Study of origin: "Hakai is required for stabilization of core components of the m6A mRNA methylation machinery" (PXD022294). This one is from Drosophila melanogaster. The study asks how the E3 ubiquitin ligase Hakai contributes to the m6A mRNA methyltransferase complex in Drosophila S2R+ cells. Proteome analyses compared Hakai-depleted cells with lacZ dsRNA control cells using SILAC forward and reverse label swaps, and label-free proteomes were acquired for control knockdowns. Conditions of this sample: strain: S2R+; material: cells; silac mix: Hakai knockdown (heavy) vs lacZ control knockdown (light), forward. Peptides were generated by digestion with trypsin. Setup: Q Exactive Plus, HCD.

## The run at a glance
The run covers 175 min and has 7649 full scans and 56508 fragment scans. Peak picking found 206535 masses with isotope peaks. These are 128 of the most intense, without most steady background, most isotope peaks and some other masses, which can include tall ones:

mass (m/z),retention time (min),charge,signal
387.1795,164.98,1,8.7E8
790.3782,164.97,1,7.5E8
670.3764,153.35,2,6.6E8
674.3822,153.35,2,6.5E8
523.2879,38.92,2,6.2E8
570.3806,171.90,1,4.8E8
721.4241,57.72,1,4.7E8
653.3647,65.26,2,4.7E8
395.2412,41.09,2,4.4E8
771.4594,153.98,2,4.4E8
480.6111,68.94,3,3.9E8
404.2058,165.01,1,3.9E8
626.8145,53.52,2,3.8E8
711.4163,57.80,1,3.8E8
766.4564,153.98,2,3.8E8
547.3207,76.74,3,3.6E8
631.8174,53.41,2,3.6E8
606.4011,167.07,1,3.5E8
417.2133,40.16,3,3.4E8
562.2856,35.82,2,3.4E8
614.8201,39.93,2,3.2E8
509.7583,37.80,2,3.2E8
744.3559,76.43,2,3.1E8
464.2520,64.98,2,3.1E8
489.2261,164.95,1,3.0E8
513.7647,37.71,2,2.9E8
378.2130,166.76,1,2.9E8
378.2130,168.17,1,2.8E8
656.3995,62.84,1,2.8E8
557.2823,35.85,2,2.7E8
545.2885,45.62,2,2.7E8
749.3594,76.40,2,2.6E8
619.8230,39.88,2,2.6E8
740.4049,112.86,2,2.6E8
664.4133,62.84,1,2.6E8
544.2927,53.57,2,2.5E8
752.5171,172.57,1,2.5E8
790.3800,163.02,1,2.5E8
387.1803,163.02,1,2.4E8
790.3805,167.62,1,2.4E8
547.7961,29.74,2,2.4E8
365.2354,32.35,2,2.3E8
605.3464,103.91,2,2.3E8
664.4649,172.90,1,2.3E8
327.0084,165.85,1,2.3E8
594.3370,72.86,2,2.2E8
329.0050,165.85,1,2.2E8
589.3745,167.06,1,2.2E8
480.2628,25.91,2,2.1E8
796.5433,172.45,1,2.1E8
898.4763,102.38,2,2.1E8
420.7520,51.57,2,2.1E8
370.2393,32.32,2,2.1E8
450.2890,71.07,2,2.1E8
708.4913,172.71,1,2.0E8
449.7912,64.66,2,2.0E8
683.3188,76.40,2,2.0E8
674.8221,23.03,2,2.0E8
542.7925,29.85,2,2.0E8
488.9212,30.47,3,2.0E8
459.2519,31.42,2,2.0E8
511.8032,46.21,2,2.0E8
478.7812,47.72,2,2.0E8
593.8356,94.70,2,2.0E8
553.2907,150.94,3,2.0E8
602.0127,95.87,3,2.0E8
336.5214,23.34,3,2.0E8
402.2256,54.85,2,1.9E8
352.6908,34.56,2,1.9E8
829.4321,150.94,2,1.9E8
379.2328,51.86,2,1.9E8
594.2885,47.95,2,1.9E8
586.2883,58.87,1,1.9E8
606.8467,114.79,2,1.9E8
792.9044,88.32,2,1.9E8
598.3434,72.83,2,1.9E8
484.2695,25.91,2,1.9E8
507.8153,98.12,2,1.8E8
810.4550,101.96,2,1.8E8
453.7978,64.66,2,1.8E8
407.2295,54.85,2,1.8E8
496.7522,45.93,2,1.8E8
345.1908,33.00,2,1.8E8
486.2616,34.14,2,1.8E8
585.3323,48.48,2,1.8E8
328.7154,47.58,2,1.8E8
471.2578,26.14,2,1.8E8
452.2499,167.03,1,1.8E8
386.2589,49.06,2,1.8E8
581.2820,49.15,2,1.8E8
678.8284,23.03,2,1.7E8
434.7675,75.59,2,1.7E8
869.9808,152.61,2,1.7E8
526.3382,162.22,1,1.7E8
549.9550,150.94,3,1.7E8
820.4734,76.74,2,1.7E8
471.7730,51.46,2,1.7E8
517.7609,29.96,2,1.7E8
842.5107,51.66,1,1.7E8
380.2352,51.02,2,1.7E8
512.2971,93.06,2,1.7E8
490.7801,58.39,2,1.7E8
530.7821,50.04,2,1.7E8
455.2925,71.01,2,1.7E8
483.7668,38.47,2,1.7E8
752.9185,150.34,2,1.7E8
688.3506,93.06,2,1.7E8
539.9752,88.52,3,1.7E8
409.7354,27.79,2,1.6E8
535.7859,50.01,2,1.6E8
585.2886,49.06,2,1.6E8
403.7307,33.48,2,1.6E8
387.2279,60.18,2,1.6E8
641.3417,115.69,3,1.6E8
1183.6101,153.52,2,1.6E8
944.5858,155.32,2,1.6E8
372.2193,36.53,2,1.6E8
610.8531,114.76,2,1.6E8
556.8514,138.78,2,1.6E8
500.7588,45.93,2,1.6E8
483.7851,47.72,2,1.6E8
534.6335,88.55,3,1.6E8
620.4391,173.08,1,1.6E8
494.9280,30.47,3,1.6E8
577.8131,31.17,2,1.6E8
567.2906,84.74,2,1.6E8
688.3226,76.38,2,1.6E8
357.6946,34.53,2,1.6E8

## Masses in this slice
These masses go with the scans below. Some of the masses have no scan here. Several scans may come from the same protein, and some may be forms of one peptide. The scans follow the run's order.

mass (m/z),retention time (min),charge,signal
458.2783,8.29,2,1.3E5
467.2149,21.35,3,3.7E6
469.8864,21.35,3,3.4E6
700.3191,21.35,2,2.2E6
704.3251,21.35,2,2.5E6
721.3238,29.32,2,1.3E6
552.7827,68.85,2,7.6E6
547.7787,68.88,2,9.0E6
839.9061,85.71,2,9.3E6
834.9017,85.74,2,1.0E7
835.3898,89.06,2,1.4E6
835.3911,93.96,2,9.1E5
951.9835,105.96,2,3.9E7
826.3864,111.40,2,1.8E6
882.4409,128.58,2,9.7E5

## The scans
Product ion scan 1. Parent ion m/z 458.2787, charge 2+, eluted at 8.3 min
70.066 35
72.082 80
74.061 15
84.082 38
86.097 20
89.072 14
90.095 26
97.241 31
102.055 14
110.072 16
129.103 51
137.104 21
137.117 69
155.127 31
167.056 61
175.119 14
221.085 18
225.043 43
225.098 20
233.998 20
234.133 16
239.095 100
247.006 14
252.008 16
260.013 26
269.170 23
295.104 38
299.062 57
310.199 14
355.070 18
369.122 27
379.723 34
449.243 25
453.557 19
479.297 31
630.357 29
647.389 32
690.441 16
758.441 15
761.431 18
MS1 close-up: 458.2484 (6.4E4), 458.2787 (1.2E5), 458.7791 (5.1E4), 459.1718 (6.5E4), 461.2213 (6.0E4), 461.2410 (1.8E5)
Fragment annotation: {"y1 +K[Label:13C(6)15N(2)]": 155.127, "y2 +N": 269.170, "b4": 479.297, "b6 +PA": 647.389, "b7 +N": 761.431, "y1-H2O": 137.117, "b6-NH3": 630.357, "immonium P": 70.066, "immonium L/I": 86.097}
Proposed peptide: LR[Label:13C(6)15N(4)]AQPANK[Label:13C(6)15N(2)]
Confidence: 0.35
From: ADP-ribosylation factor GTPase activating protein 3, isoform H (ArfGAP3, A8JNX0), if the peptide is right

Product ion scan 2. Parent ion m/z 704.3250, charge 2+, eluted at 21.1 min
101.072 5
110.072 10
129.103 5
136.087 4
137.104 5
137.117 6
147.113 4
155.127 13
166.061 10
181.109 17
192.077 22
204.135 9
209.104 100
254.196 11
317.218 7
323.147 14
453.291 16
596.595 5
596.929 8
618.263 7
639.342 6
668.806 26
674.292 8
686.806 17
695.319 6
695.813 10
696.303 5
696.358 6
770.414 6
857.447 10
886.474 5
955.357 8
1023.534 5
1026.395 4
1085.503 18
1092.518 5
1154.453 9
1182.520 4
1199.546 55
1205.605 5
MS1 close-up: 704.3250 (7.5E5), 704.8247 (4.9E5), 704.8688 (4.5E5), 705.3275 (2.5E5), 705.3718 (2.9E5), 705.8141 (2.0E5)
Fragment annotation: {"y1 +K[Label:13C(6)15N(2)]": 155.127, "y2 +V": 254.196, "y4 +AQ": 453.291, "y7 +TTD": 770.414, "y8 +S": 857.447, "y9 +C[Nethylmaleimide]": 1085.503, "y10 +N": 1199.546, "y11++ +H": 668.806, "b2 +AH": 209.104, "b3 +N": 323.147, "b8": 955.357, "b9 +A": 1026.395, "b10 +Q": 1154.453, "y1-H2O": 137.117, "y10-NH3": 1182.520, "b11-H2O++": 618.263, "a2": 181.109, "parent-H2O++": 695.319, "parent-NH3++": 695.813, "immonium Q": 101.072, "immonium H": 110.072}
Proposed peptide: AHNC[Nethylmaleimide]STTDAQVK[Label:13C(6)15N(2)]
Confidence: 0.99
From: ADP-ribosylation factor GTPase activating protein 3, isoform H (ArfGAP3, A8JNX0)

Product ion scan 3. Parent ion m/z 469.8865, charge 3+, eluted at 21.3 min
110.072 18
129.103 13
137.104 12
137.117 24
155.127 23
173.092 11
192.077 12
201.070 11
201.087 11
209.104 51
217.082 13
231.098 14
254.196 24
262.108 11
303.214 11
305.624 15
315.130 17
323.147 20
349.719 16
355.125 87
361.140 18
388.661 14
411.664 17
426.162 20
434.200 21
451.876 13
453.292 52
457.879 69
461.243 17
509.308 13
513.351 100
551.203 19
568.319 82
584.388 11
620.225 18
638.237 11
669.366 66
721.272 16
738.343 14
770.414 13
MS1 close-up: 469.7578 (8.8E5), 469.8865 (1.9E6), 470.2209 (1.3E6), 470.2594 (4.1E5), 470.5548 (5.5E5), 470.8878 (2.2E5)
Same neutral mass as scan 2, in a different charge state and at about the same time. Shared peaks include that scan's b2, b3, y1, y2, y4 and y7.
Fragment annotation: {"y1 +K[Label:13C(6)15N(2)]": 155.127, "y2 +V": 254.196, "y4 +AQ": 453.292, "y5 +D": 568.319, "y6 +T": 669.366, "y7 +T": 770.414, "b2 +AH": 209.104, "b3 +N": 323.147, "b4 +C[Nethylmaleimide]": 551.203, "b5 +S": 638.237, "y1-H2O": 137.117, "b5-H2O": 620.225, "b6-H2O": 721.272, "b6-H2O++": 361.140, "b7-H2O++": 411.664, "int. TD": 217.082, "int. DAQ": 315.130, "immonium H": 110.072}
Proposed peptide: AHNC[Nethylmaleimide]STTDAQVK[Label:13C(6)15N(2)]
Confidence: 0.99
From: ADP-ribosylation factor GTPase activating protein 3, isoform H (ArfGAP3, A8JNX0)

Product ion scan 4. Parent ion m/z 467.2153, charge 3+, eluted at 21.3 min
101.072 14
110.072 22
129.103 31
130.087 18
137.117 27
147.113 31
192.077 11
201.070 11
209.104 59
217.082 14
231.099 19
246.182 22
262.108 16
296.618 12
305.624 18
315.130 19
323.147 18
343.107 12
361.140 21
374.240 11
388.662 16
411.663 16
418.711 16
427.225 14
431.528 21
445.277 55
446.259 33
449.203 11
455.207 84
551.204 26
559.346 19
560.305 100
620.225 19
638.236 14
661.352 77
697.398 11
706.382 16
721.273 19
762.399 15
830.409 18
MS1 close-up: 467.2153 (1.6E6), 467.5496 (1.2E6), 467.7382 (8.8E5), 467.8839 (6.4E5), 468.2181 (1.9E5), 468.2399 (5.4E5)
Compared with scan 2, this peptide measures about 8.01 Da lighter. Shared peaks include that scan's b2 and b3. Moved by the same mass: that scan's y1 to 147.113, y2 to 246.182, y4 to 445.277, y7 to 762.399.
Fragment annotation: {"y1 +K": 147.113, "y2 +V": 246.182, "y3 +Q": 374.240, "y4 +A": 445.277, "y5 +D": 560.305, "y6 +T": 661.352, "y7 +T": 762.399, "b2 +AH": 209.104, "b3 +N": 323.147, "b4 +C[Nethylmaleimide]": 551.204, "b5 +S": 638.236, "y1-H2O": 129.103, "y1-NH3": 130.087, "b5-H2O": 620.225, "b6-H2O": 721.273, "b6-H2O++": 361.140, "b7-H2O++": 411.663, "int. TD": 217.082, "int. DAQ": 315.130, "int. NC[Nethylmaleimide]": 343.107, "immonium Q": 101.072, "immonium H": 110.072}
Proposed peptide: AHNC[Nethylmaleimide]STTDAQVK
Confidence: 0.99
From: ADP-ribosylation factor GTPase activating protein 3, isoform H (ArfGAP3, A8JNX0)

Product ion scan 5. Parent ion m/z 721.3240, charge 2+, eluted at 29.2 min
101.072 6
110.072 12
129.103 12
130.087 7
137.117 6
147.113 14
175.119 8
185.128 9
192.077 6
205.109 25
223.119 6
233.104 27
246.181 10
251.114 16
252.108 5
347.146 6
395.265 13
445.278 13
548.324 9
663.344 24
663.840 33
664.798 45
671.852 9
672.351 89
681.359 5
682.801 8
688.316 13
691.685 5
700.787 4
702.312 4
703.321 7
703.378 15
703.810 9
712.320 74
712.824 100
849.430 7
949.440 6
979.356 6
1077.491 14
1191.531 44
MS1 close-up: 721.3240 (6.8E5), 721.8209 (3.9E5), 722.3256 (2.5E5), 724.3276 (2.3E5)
Relative to scan 4, this peptide measures about 42.01 Da heavier. Shared peaks include that scan's y1, y2 and y4. Shifted by that mass: that scan's b2 to 251.114.
Fragment annotation: {"y1 +K": 147.113, "y2 +V": 246.181, "y4 +AQ": 445.278, "y8": 849.430, "y9 +C[Nethylmaleimide]": 1077.491, "y10 +N": 1191.531, "y11++ +H": 664.798, "b2 +[Acetyl]-AH": 251.114, "y1-H2O": 129.103, "y1-NH3": 130.087, "b2-H2O": 233.104, "b3-H2O": 347.146, "b8-H2O": 979.356, "a2": 223.119, "parent-H2O++": 712.320, "int. HN": 252.108, "immonium Q": 101.072, "immonium H": 110.072, "parent-H2O++ iso1": 712.824}
Proposed peptide: [Acetyl]-AHNC[Nethylmaleimide]STTDAQVK
Confidence: 0.80
From: ADP-ribosylation factor GTPase activating protein 3, isoform H (ArfGAP3, A8JNX0), if the peptide is right

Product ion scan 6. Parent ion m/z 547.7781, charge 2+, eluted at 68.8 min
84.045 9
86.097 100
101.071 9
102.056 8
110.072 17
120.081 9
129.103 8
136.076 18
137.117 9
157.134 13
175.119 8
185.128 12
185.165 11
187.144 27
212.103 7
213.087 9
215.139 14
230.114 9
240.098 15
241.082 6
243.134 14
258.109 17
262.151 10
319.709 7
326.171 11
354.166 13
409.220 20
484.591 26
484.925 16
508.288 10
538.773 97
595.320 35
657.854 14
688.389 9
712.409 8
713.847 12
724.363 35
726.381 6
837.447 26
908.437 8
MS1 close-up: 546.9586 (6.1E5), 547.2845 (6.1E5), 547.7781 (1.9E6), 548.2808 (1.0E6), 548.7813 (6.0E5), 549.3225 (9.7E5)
Fragment annotation: {"y1 +R": 175.119, "y2 +S": 262.151, "y3 +F": 409.220, "y4 +V": 508.288, "y5 +S": 595.320, "y6 +E": 724.363, "y7 +I": 837.447, "b2 +QE": 258.109, "b2-H2O": 240.098, "b2-NH3": 241.082, "b3-NH3": 354.166, "a1": 101.071, "a2": 230.114, "parent-H2O++": 538.773, "int. EI-CO": 215.139, "int. EI": 243.134, "immonium E-H2O": 84.045, "immonium L/I": 86.097, "immonium E": 102.056, "immonium F": 120.081}
Proposed peptide: QEIESVFSR
Confidence: 0.99
From: ADP-ribosylation factor GTPase activating protein 3, isoform H (ArfGAP3, A8JNX0)

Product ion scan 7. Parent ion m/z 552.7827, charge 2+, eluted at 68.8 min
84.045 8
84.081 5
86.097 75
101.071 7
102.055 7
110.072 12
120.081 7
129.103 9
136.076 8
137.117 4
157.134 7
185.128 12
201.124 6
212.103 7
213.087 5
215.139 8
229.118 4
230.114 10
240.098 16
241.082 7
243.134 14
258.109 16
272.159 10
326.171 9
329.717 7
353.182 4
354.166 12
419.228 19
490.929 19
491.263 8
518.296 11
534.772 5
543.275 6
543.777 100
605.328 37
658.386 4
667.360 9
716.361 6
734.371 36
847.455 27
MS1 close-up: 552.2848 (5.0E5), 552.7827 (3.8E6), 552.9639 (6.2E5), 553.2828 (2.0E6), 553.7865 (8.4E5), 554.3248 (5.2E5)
Relative to scan 6, this peptide measures about 10.01 Da heavier. Recurring here: that scan's b2. Moved by the same mass: that scan's y1 to 185.128, y2 to 272.159, y3 to 419.228, y4 to 518.296, y5 to 605.328.
Fragment annotation: {"y1 +R[Label:13C(6)15N(4)]": 185.128, "y2 +S": 272.159, "y3 +F": 419.228, "y4 +V": 518.296, "y5 +S": 605.328, "y6 +E": 734.371, "y7 +I": 847.455, "b2 +QE": 258.109, "y6-H2O": 716.361, "b2-H2O": 240.098, "b2-NH3": 241.082, "b3-H2O": 353.182, "b3-NH3": 354.166, "a1": 101.071, "a2": 230.114, "parent-H2O++": 543.777, "int. EI-CO": 215.139, "int. EI": 243.134, "immonium E-H2O": 84.045, "immonium L/I": 86.097, "immonium E": 102.055, "immonium F": 120.081}
Proposed peptide: QEIESVFSR[Label:13C(6)15N(4)]
Confidence: 0.99
From: ADP-ribosylation factor GTPase activating protein 3, isoform H (ArfGAP3, A8JNX0)

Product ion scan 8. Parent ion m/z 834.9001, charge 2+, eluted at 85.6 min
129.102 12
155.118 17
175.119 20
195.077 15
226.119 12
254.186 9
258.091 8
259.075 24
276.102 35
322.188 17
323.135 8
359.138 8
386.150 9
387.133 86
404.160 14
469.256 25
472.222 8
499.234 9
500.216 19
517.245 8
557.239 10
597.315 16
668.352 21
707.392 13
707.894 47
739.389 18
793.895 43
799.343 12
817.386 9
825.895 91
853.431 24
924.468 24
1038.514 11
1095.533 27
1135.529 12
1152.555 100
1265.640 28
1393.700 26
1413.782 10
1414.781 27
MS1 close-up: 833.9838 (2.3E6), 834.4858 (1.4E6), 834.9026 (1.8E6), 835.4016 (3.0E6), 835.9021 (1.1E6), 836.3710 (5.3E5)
Fragment annotation: {"y1 +R": 175.119, "y2 +F": 322.188, "y3 +F": 469.256, "y4 +Q": 597.315, "y5 +A": 668.352, "y6 +A": 739.389, "y7 +N": 853.431, "y8 +A": 924.468, "y9 +N": 1038.514, "y10 +G": 1095.533, "y11 +G": 1152.555, "y12 +L": 1265.640, "y13 +Q": 1393.700, "b2 +QM[Oxidation]": 276.102, "b3 +Q": 404.160, "b4 +L": 517.245, "y11-NH3": 1135.529, "b2-H2O": 258.091, "b2-NH3": 259.075, "b3-H2O": 386.150, "b3-NH3": 387.133, "b4-H2O": 499.234, "b4-NH3": 500.216, "b5-NH3": 557.239, "b8-NH3": 799.343, "parent-H2O++": 825.895}
Proposed peptide: QM[Oxidation]QLGGNANAAQFFR
Confidence: 0.99
From: ADP-ribosylation factor GTPase activating protein 3, isoform H (ArfGAP3, A8JNX0)

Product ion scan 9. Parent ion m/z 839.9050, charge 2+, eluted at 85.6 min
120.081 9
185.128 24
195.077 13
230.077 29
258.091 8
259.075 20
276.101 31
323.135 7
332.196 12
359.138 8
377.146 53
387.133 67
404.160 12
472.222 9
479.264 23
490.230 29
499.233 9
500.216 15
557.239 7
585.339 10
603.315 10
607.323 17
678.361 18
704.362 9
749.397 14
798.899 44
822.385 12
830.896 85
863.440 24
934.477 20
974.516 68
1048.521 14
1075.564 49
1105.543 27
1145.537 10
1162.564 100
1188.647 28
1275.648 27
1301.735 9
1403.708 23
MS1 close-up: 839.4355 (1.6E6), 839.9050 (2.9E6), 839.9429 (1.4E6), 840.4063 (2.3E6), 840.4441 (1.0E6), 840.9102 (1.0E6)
Relative to scan 8, the neutral mass is about 10.01 Da heavier. Recurring here: that scan's b2 and b3. Shifted by that mass: that scan's y1 to 185.128, y2 to 332.196, y3 to 479.264, y4 to 607.323, y5 to 678.361.
Fragment annotation: {"y1 +R[Label:13C(6)15N(4)]": 185.128, "y2 +F": 332.196, "y3 +F": 479.264, "y4 +Q": 607.323, "y5 +A": 678.361, "y6 +A": 749.397, "y7 +N": 863.440, "y8 +A": 934.477, "y9 +N": 1048.521, "y10 +G": 1105.543, "y11 +G": 1162.564, "y12 +L": 1275.648, "y13 +Q": 1403.708, "b2 +QM[Oxidation]": 276.101, "b3 +Q": 404.160, "y11-NH3": 1145.537, "b2-H2O": 258.091, "b2-NH3": 259.075, "b3-NH3": 387.133, "b4-H2O": 499.233, "b4-NH3": 500.216, "b5-NH3": 557.239, "parent-H2O++": 830.896, "immonium F": 120.081}
Proposed peptide: QM[Oxidation]QLGGNANAAQFFR[Label:13C(6)15N(4)]
Confidence: 0.99
From: ADP-ribosylation factor GTPase activating protein 3, isoform H (ArfGAP3, A8JNX0)

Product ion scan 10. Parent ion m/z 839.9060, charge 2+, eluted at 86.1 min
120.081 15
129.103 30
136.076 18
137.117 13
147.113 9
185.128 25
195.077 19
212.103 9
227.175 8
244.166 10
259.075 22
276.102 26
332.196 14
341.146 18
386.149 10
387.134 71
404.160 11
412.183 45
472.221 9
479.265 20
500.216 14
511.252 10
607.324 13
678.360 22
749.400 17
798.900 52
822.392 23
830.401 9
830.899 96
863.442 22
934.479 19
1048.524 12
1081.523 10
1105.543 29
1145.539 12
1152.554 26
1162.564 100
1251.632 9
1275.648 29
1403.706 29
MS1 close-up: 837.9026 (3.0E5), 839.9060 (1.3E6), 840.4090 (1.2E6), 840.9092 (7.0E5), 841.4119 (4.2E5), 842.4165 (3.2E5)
Same precursor as scan 9 and at about the same time. Shared peaks include that scan's y6, y7, y8, y9, y10, y11, y12 and y13.
Fragment annotation: {"y1 +R[Label:13C(6)15N(4)]": 185.128, "y2 +F": 332.196, "y3 +F": 479.265, "y4 +Q": 607.324, "y5 +A": 678.360, "y6 +A": 749.400, "y7 +N": 863.442, "y8 +A": 934.479, "y9 +N": 1048.524, "y10 +G": 1105.543, "y11 +G": 1162.564, "y12 +L": 1275.648, "y13 +Q": 1403.706, "b2 +QM[Oxidation]": 276.102, "b3 +Q": 404.160, "y11-NH3": 1145.539, "b2-CH4SO": 212.103, "b2-NH3": 259.075, "b3-H2O": 386.149, "b3-NH3": 387.134, "b4-NH3": 500.216, "parent-H2O++": 830.899, "immonium F": 120.081}
Proposed peptide: QM[Oxidation]QLGGNANAAQFFR[Label:13C(6)15N(4)]
Confidence: 0.99
From: ADP-ribosylation factor GTPase activating protein 3, isoform H (ArfGAP3, A8JNX0)

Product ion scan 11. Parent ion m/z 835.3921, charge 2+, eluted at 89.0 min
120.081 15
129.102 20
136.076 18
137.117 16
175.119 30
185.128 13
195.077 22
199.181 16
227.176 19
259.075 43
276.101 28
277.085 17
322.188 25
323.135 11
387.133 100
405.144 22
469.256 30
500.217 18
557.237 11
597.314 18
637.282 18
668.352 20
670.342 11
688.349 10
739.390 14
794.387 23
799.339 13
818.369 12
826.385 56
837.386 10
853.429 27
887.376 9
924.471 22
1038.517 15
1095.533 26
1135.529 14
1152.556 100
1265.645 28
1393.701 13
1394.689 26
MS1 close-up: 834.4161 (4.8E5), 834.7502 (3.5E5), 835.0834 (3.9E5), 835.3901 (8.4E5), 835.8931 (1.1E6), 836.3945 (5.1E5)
Compared with scan 8, the neutral mass is about 0.98 Da heavier. The peaks in common include that scan's y6, y7, y8, y9, y10, y11, y12 and y13. Shifted by that mass: that scan's b2 to 277.085, b3 to 405.144.
Fragment annotation: {"y1 +R": 175.119, "y2 +F": 322.188, "y3 +F": 469.256, "y4 +Q": 597.314, "y5 +A": 668.352, "y6 +A": 739.390, "y7 +N": 853.429, "y8 +A": 924.471, "y9 +N": 1038.517, "y10 +G": 1095.533, "y11 +G": 1152.556, "y12 +L": 1265.645, "y13 +Q": 1393.701, "b2 +Q[Deamidated]M[Oxidation]": 277.085, "b3 +Q": 405.144, "y11-NH3": 1135.529, "b2-H2O": 259.075, "b3-H2O": 387.133, "b4-H2O": 500.217, "b5-H2O": 557.237, "b8-H2O": 799.339, "parent-H2O++": 826.385, "int. M[Oxidation]Q": 276.101, "immonium F": 120.081}
Proposed peptide: Q[Deamidated]M[Oxidation]QLGGNANAAQFFR
Confidence: 0.98
From: ADP-ribosylation factor GTPase activating protein 3, isoform H (ArfGAP3, A8JNX0)

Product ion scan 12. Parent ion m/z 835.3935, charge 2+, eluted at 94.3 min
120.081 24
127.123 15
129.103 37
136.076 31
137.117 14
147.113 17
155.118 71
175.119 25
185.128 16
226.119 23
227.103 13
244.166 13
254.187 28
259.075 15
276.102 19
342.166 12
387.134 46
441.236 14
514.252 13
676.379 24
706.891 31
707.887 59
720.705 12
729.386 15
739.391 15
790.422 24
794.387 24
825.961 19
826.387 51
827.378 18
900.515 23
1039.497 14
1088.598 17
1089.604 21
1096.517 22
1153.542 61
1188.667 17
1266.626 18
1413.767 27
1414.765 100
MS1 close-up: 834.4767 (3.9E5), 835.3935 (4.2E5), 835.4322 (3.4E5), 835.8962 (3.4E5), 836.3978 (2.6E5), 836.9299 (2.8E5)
Against scan 8, this peptide measures about 0.99 Da heavier. Shared peaks include scan 8's b2, y1 and y6. Moved by the same mass: that scan's y9 to 1039.497, y10 to 1096.517, y11 to 1153.542, y12 to 1266.626.
Fragment annotation: {"y1 +R": 175.119, "y6": 739.391, "y9 +NAN[Deamidated]": 1039.497, "y10 +G": 1096.517, "y11 +G": 1153.542, "y12 +L": 1266.626, "b2 +QM[Oxidation]": 276.102, "b2-NH3": 259.075, "b3-NH3": 387.134, "parent-H2O++": 826.387, "immonium F": 120.081}
Proposed peptide: QM[Oxidation]QLGGNAN[Deamidated]AAQFFR
Confidence: 0.55
Competing matches: QM[Oxidation]QLGGN[Deamidated]ANAAQFFR, probability 0.40
Same sequence; the site is what is uncertain.
From: ADP-ribosylation factor GTPase activating protein 3, isoform H (ArfGAP3, A8JNX0)

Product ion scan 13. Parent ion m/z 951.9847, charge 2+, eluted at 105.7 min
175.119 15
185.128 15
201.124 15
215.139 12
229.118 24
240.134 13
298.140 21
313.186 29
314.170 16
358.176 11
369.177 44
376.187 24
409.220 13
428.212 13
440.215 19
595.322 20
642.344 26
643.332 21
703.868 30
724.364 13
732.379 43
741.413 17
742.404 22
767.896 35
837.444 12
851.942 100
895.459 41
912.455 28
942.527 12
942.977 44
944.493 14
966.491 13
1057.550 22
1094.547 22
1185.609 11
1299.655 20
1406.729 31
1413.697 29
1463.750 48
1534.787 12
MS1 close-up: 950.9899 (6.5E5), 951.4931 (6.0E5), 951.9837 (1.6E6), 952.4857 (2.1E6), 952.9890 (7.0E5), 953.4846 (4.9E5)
Compared with scan 6, the neutral mass is about 808.41 Da heavier. The peaks in common include that scan's y1, y3, y5, y6 and y7.
Fragment annotation: {"y1 +R": 175.119, "y3 +FS": 409.220, "y5 +SV": 595.322, "y6 +E": 724.364, "y7 +I": 837.444, "y8 +E": 966.491, "y9 +Q": 1094.547, "y12 +PSK": 1406.729, "y12++": 703.868, "y13 +G": 1463.750, "y13++": 732.379, "y14 +A": 1534.787, "y14++": 767.896, "y16++ +PA": 851.942, "y17++ +S": 895.459, "b3 +[Acetyl]-ASP": 298.140, "b4 +A": 369.177, "b5 +A": 440.215, "parent-H2O++": 942.977, "int. PAA": 240.134, "int. PSK": 313.186}
Proposed peptide: [Acetyl]-ASPAAGPSKQEIESVFSR
Confidence: 0.99
From: ADP-ribosylation factor GTPase activating protein 3, isoform H (ArfGAP3, A8JNX0)

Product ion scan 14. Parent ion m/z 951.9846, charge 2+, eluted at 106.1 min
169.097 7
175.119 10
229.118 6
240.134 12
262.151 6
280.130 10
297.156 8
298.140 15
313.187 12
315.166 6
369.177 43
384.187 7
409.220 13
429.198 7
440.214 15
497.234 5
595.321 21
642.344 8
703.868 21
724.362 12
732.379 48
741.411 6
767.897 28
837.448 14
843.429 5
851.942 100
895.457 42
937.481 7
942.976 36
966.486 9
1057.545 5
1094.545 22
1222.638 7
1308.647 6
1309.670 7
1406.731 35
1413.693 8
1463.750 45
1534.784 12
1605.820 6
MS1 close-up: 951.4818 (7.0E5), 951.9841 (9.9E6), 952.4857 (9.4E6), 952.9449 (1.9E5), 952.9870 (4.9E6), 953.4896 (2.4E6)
Same precursor as scan 13 and at about the same time. Recurring here: that scan's y12, y12++, y13, y13++, y14, y14++, y16++ and y17++.
Fragment annotation: {"y1 +R": 175.119, "y2 +S": 262.151, "y3 +F": 409.220, "y5 +SV": 595.321, "y6 +E": 724.362, "y7 +I": 837.448, "y8 +E": 966.486, "y9 +Q": 1094.545, "y10 +K": 1222.638, "y11 +S": 1309.670, "y12 +P": 1406.731, "y12++": 703.868, "y13 +G": 1463.750, "y13++": 732.379, "y14 +A": 1534.784, "y14++": 767.897, "y15 +A": 1605.820, "y16++ +P": 851.942, "y17++ +S": 895.457, "b3 +[Acetyl]-ASP": 298.140, "b4 +A": 369.177, "b5 +A": 440.214, "b6 +G": 497.234, "b10": 937.481, "b13 +EIE": 1308.647, "y16-NH3++": 843.429, "b3-H2O": 280.130, "parent-H2O++": 942.976, "int. PA": 169.097, "int. PAA": 240.134, "int. PAAG": 297.156, "int. PSK": 313.187}
Proposed peptide: [Acetyl]-ASPAAGPSKQEIESVFSR
Confidence: 0.99
From: ADP-ribosylation factor GTPase activating protein 3, isoform H (ArfGAP3, A8JNX0)

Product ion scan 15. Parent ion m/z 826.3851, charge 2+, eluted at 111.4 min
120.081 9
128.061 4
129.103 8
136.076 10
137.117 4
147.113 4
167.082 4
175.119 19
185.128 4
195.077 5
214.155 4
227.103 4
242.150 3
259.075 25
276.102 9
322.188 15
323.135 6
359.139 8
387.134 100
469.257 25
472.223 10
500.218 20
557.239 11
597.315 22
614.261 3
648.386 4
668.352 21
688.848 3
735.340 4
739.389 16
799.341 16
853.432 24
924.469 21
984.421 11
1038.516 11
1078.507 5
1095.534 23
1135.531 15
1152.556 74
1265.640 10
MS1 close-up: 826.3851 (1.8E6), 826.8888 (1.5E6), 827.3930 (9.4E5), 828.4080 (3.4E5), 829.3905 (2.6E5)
Relative to scan 8, the neutral mass is about 17.03 Da lighter. The peaks in common include that scan's y5, y6, y7, y8, y9, y10, y11 and y12. Moved by the same mass: scan 8's b2 to 259.075, b3 to 387.134, b4 to 500.218.
Fragment annotation: {"y1 +R": 175.119, "y2 +F": 322.188, "y3 +F": 469.257, "y4 +Q": 597.315, "y5 +A": 668.352, "y6 +A": 739.389, "y7 +N": 853.432, "y8 +A": 924.469, "y9 +N": 1038.516, "y10 +G": 1095.534, "y11 +G": 1152.556, "y12 +L": 1265.640, "b2 +[Gln->pyro-Glu]-QM[Oxidation]": 259.075, "b3 +Q": 387.134, "b4 +L": 500.218, "b5 +G": 557.239, "b6 +G": 614.261, "b8 +NA": 799.341, "b10 +NA": 984.421, "y10-NH3": 1078.507, "y11-NH3": 1135.531, "b2-CH4SO": 195.077, "b3-CH4SO": 323.135, "b8-CH4SO": 735.340, "a3": 359.139, "a4": 472.223, "int. QL-CO": 214.155, "int. QL": 242.150, "int. M[Oxidation]Q": 276.102, "immonium F": 120.081}
Proposed peptide: [Gln->pyro-Glu]-QM[Oxidation]QLGGNANAAQFFR
Confidence: 0.99
From: ADP-ribosylation factor GTPase activating protein 3, isoform H (ArfGAP3, A8JNX0)

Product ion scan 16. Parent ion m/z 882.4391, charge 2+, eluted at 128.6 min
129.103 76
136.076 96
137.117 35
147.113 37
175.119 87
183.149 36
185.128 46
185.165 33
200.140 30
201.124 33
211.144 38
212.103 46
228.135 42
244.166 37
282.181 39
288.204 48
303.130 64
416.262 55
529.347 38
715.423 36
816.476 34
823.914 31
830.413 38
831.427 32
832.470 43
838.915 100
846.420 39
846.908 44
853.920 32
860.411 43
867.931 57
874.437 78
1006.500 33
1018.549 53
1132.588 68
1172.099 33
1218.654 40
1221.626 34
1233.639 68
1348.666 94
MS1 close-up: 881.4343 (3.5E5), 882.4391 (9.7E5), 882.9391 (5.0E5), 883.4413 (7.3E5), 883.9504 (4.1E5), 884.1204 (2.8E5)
Fragment annotation: {"y1 +R": 175.119, "y2 +L": 288.204, "y3 +Q": 416.262, "y4 +L": 529.347, "y5 +W": 715.423, "y6 +T": 816.476, "y7 +W[Oxidation]": 1018.549, "y8 +N": 1132.588, "y9 +T": 1233.639, "y10 +D": 1348.666, "b3 +STN": 303.130, "y13-NH3++": 830.413, "int. NL-CO": 200.140, "int. NL": 228.135}
Proposed peptide: STNLDTNW[Oxidation]TWLQLR
Confidence: 0.70
From: ADP-ribosylation factor GTPase activating protein 3, isoform H (ArfGAP3, A8JNX0), if the peptide is right

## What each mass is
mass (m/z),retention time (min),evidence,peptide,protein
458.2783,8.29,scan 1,LR[Label:13C(6)15N(4)]AQPANK[Label:13C(6)15N(2)] (only a guess),"ArfGAP3, if the peptide is right"
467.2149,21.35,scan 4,AHNC[Nethylmaleimide]STTDAQVK,ArfGAP3
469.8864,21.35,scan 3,AHNC[Nethylmaleimide]STTDAQVK[Label:13C(6)15N(2)],ArfGAP3
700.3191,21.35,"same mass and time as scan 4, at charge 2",AHNC[Nethylmaleimide]STTDAQVK,ArfGAP3
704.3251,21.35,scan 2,AHNC[Nethylmaleimide]STTDAQVK[Label:13C(6)15N(2)],ArfGAP3
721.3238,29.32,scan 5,[Acetyl]-AHNC[Nethylmaleimide]STTDAQVK (uncertain),"ArfGAP3, if the peptide is right"
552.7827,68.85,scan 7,QEIESVFSR[Label:13C(6)15N(4)],ArfGAP3
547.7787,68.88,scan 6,QEIESVFSR,ArfGAP3
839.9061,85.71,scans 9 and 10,QM[Oxidation]QLGGNANAAQFFR[Label:13C(6)15N(4)],ArfGAP3
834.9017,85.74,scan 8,QM[Oxidation]QLGGNANAAQFFR,ArfGAP3
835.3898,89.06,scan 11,Q[Deamidated]M[Oxidation]QLGGNANAAQFFR,ArfGAP3
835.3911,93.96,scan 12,QM[Oxidation]QLGGNAN[Deamidated]AAQFFR (site uncertain),ArfGAP3
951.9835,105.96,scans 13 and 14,[Acetyl]-ASPAAGPSKQEIESVFSR,ArfGAP3
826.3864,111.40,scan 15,[Gln->pyro-Glu]-QM[Oxidation]QLGGNANAAQFFR,ArfGAP3
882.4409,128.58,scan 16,STNLDTNW[Oxidation]TWLQLR (uncertain),"ArfGAP3, if the peptide is right"

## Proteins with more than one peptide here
- Scans 2, 3, 4, 6, 7, 8, 9, 10, 11, 12, 13, 14 and 15: 4 peptides of ADP-ribosylation factor GTPase activating protein 3, isoform H (ArfGAP3, A8JNX0). These scans cover residues 2-19 and 82-108 of its 553 residues. Scans 1, 5 and 16 may belong here too.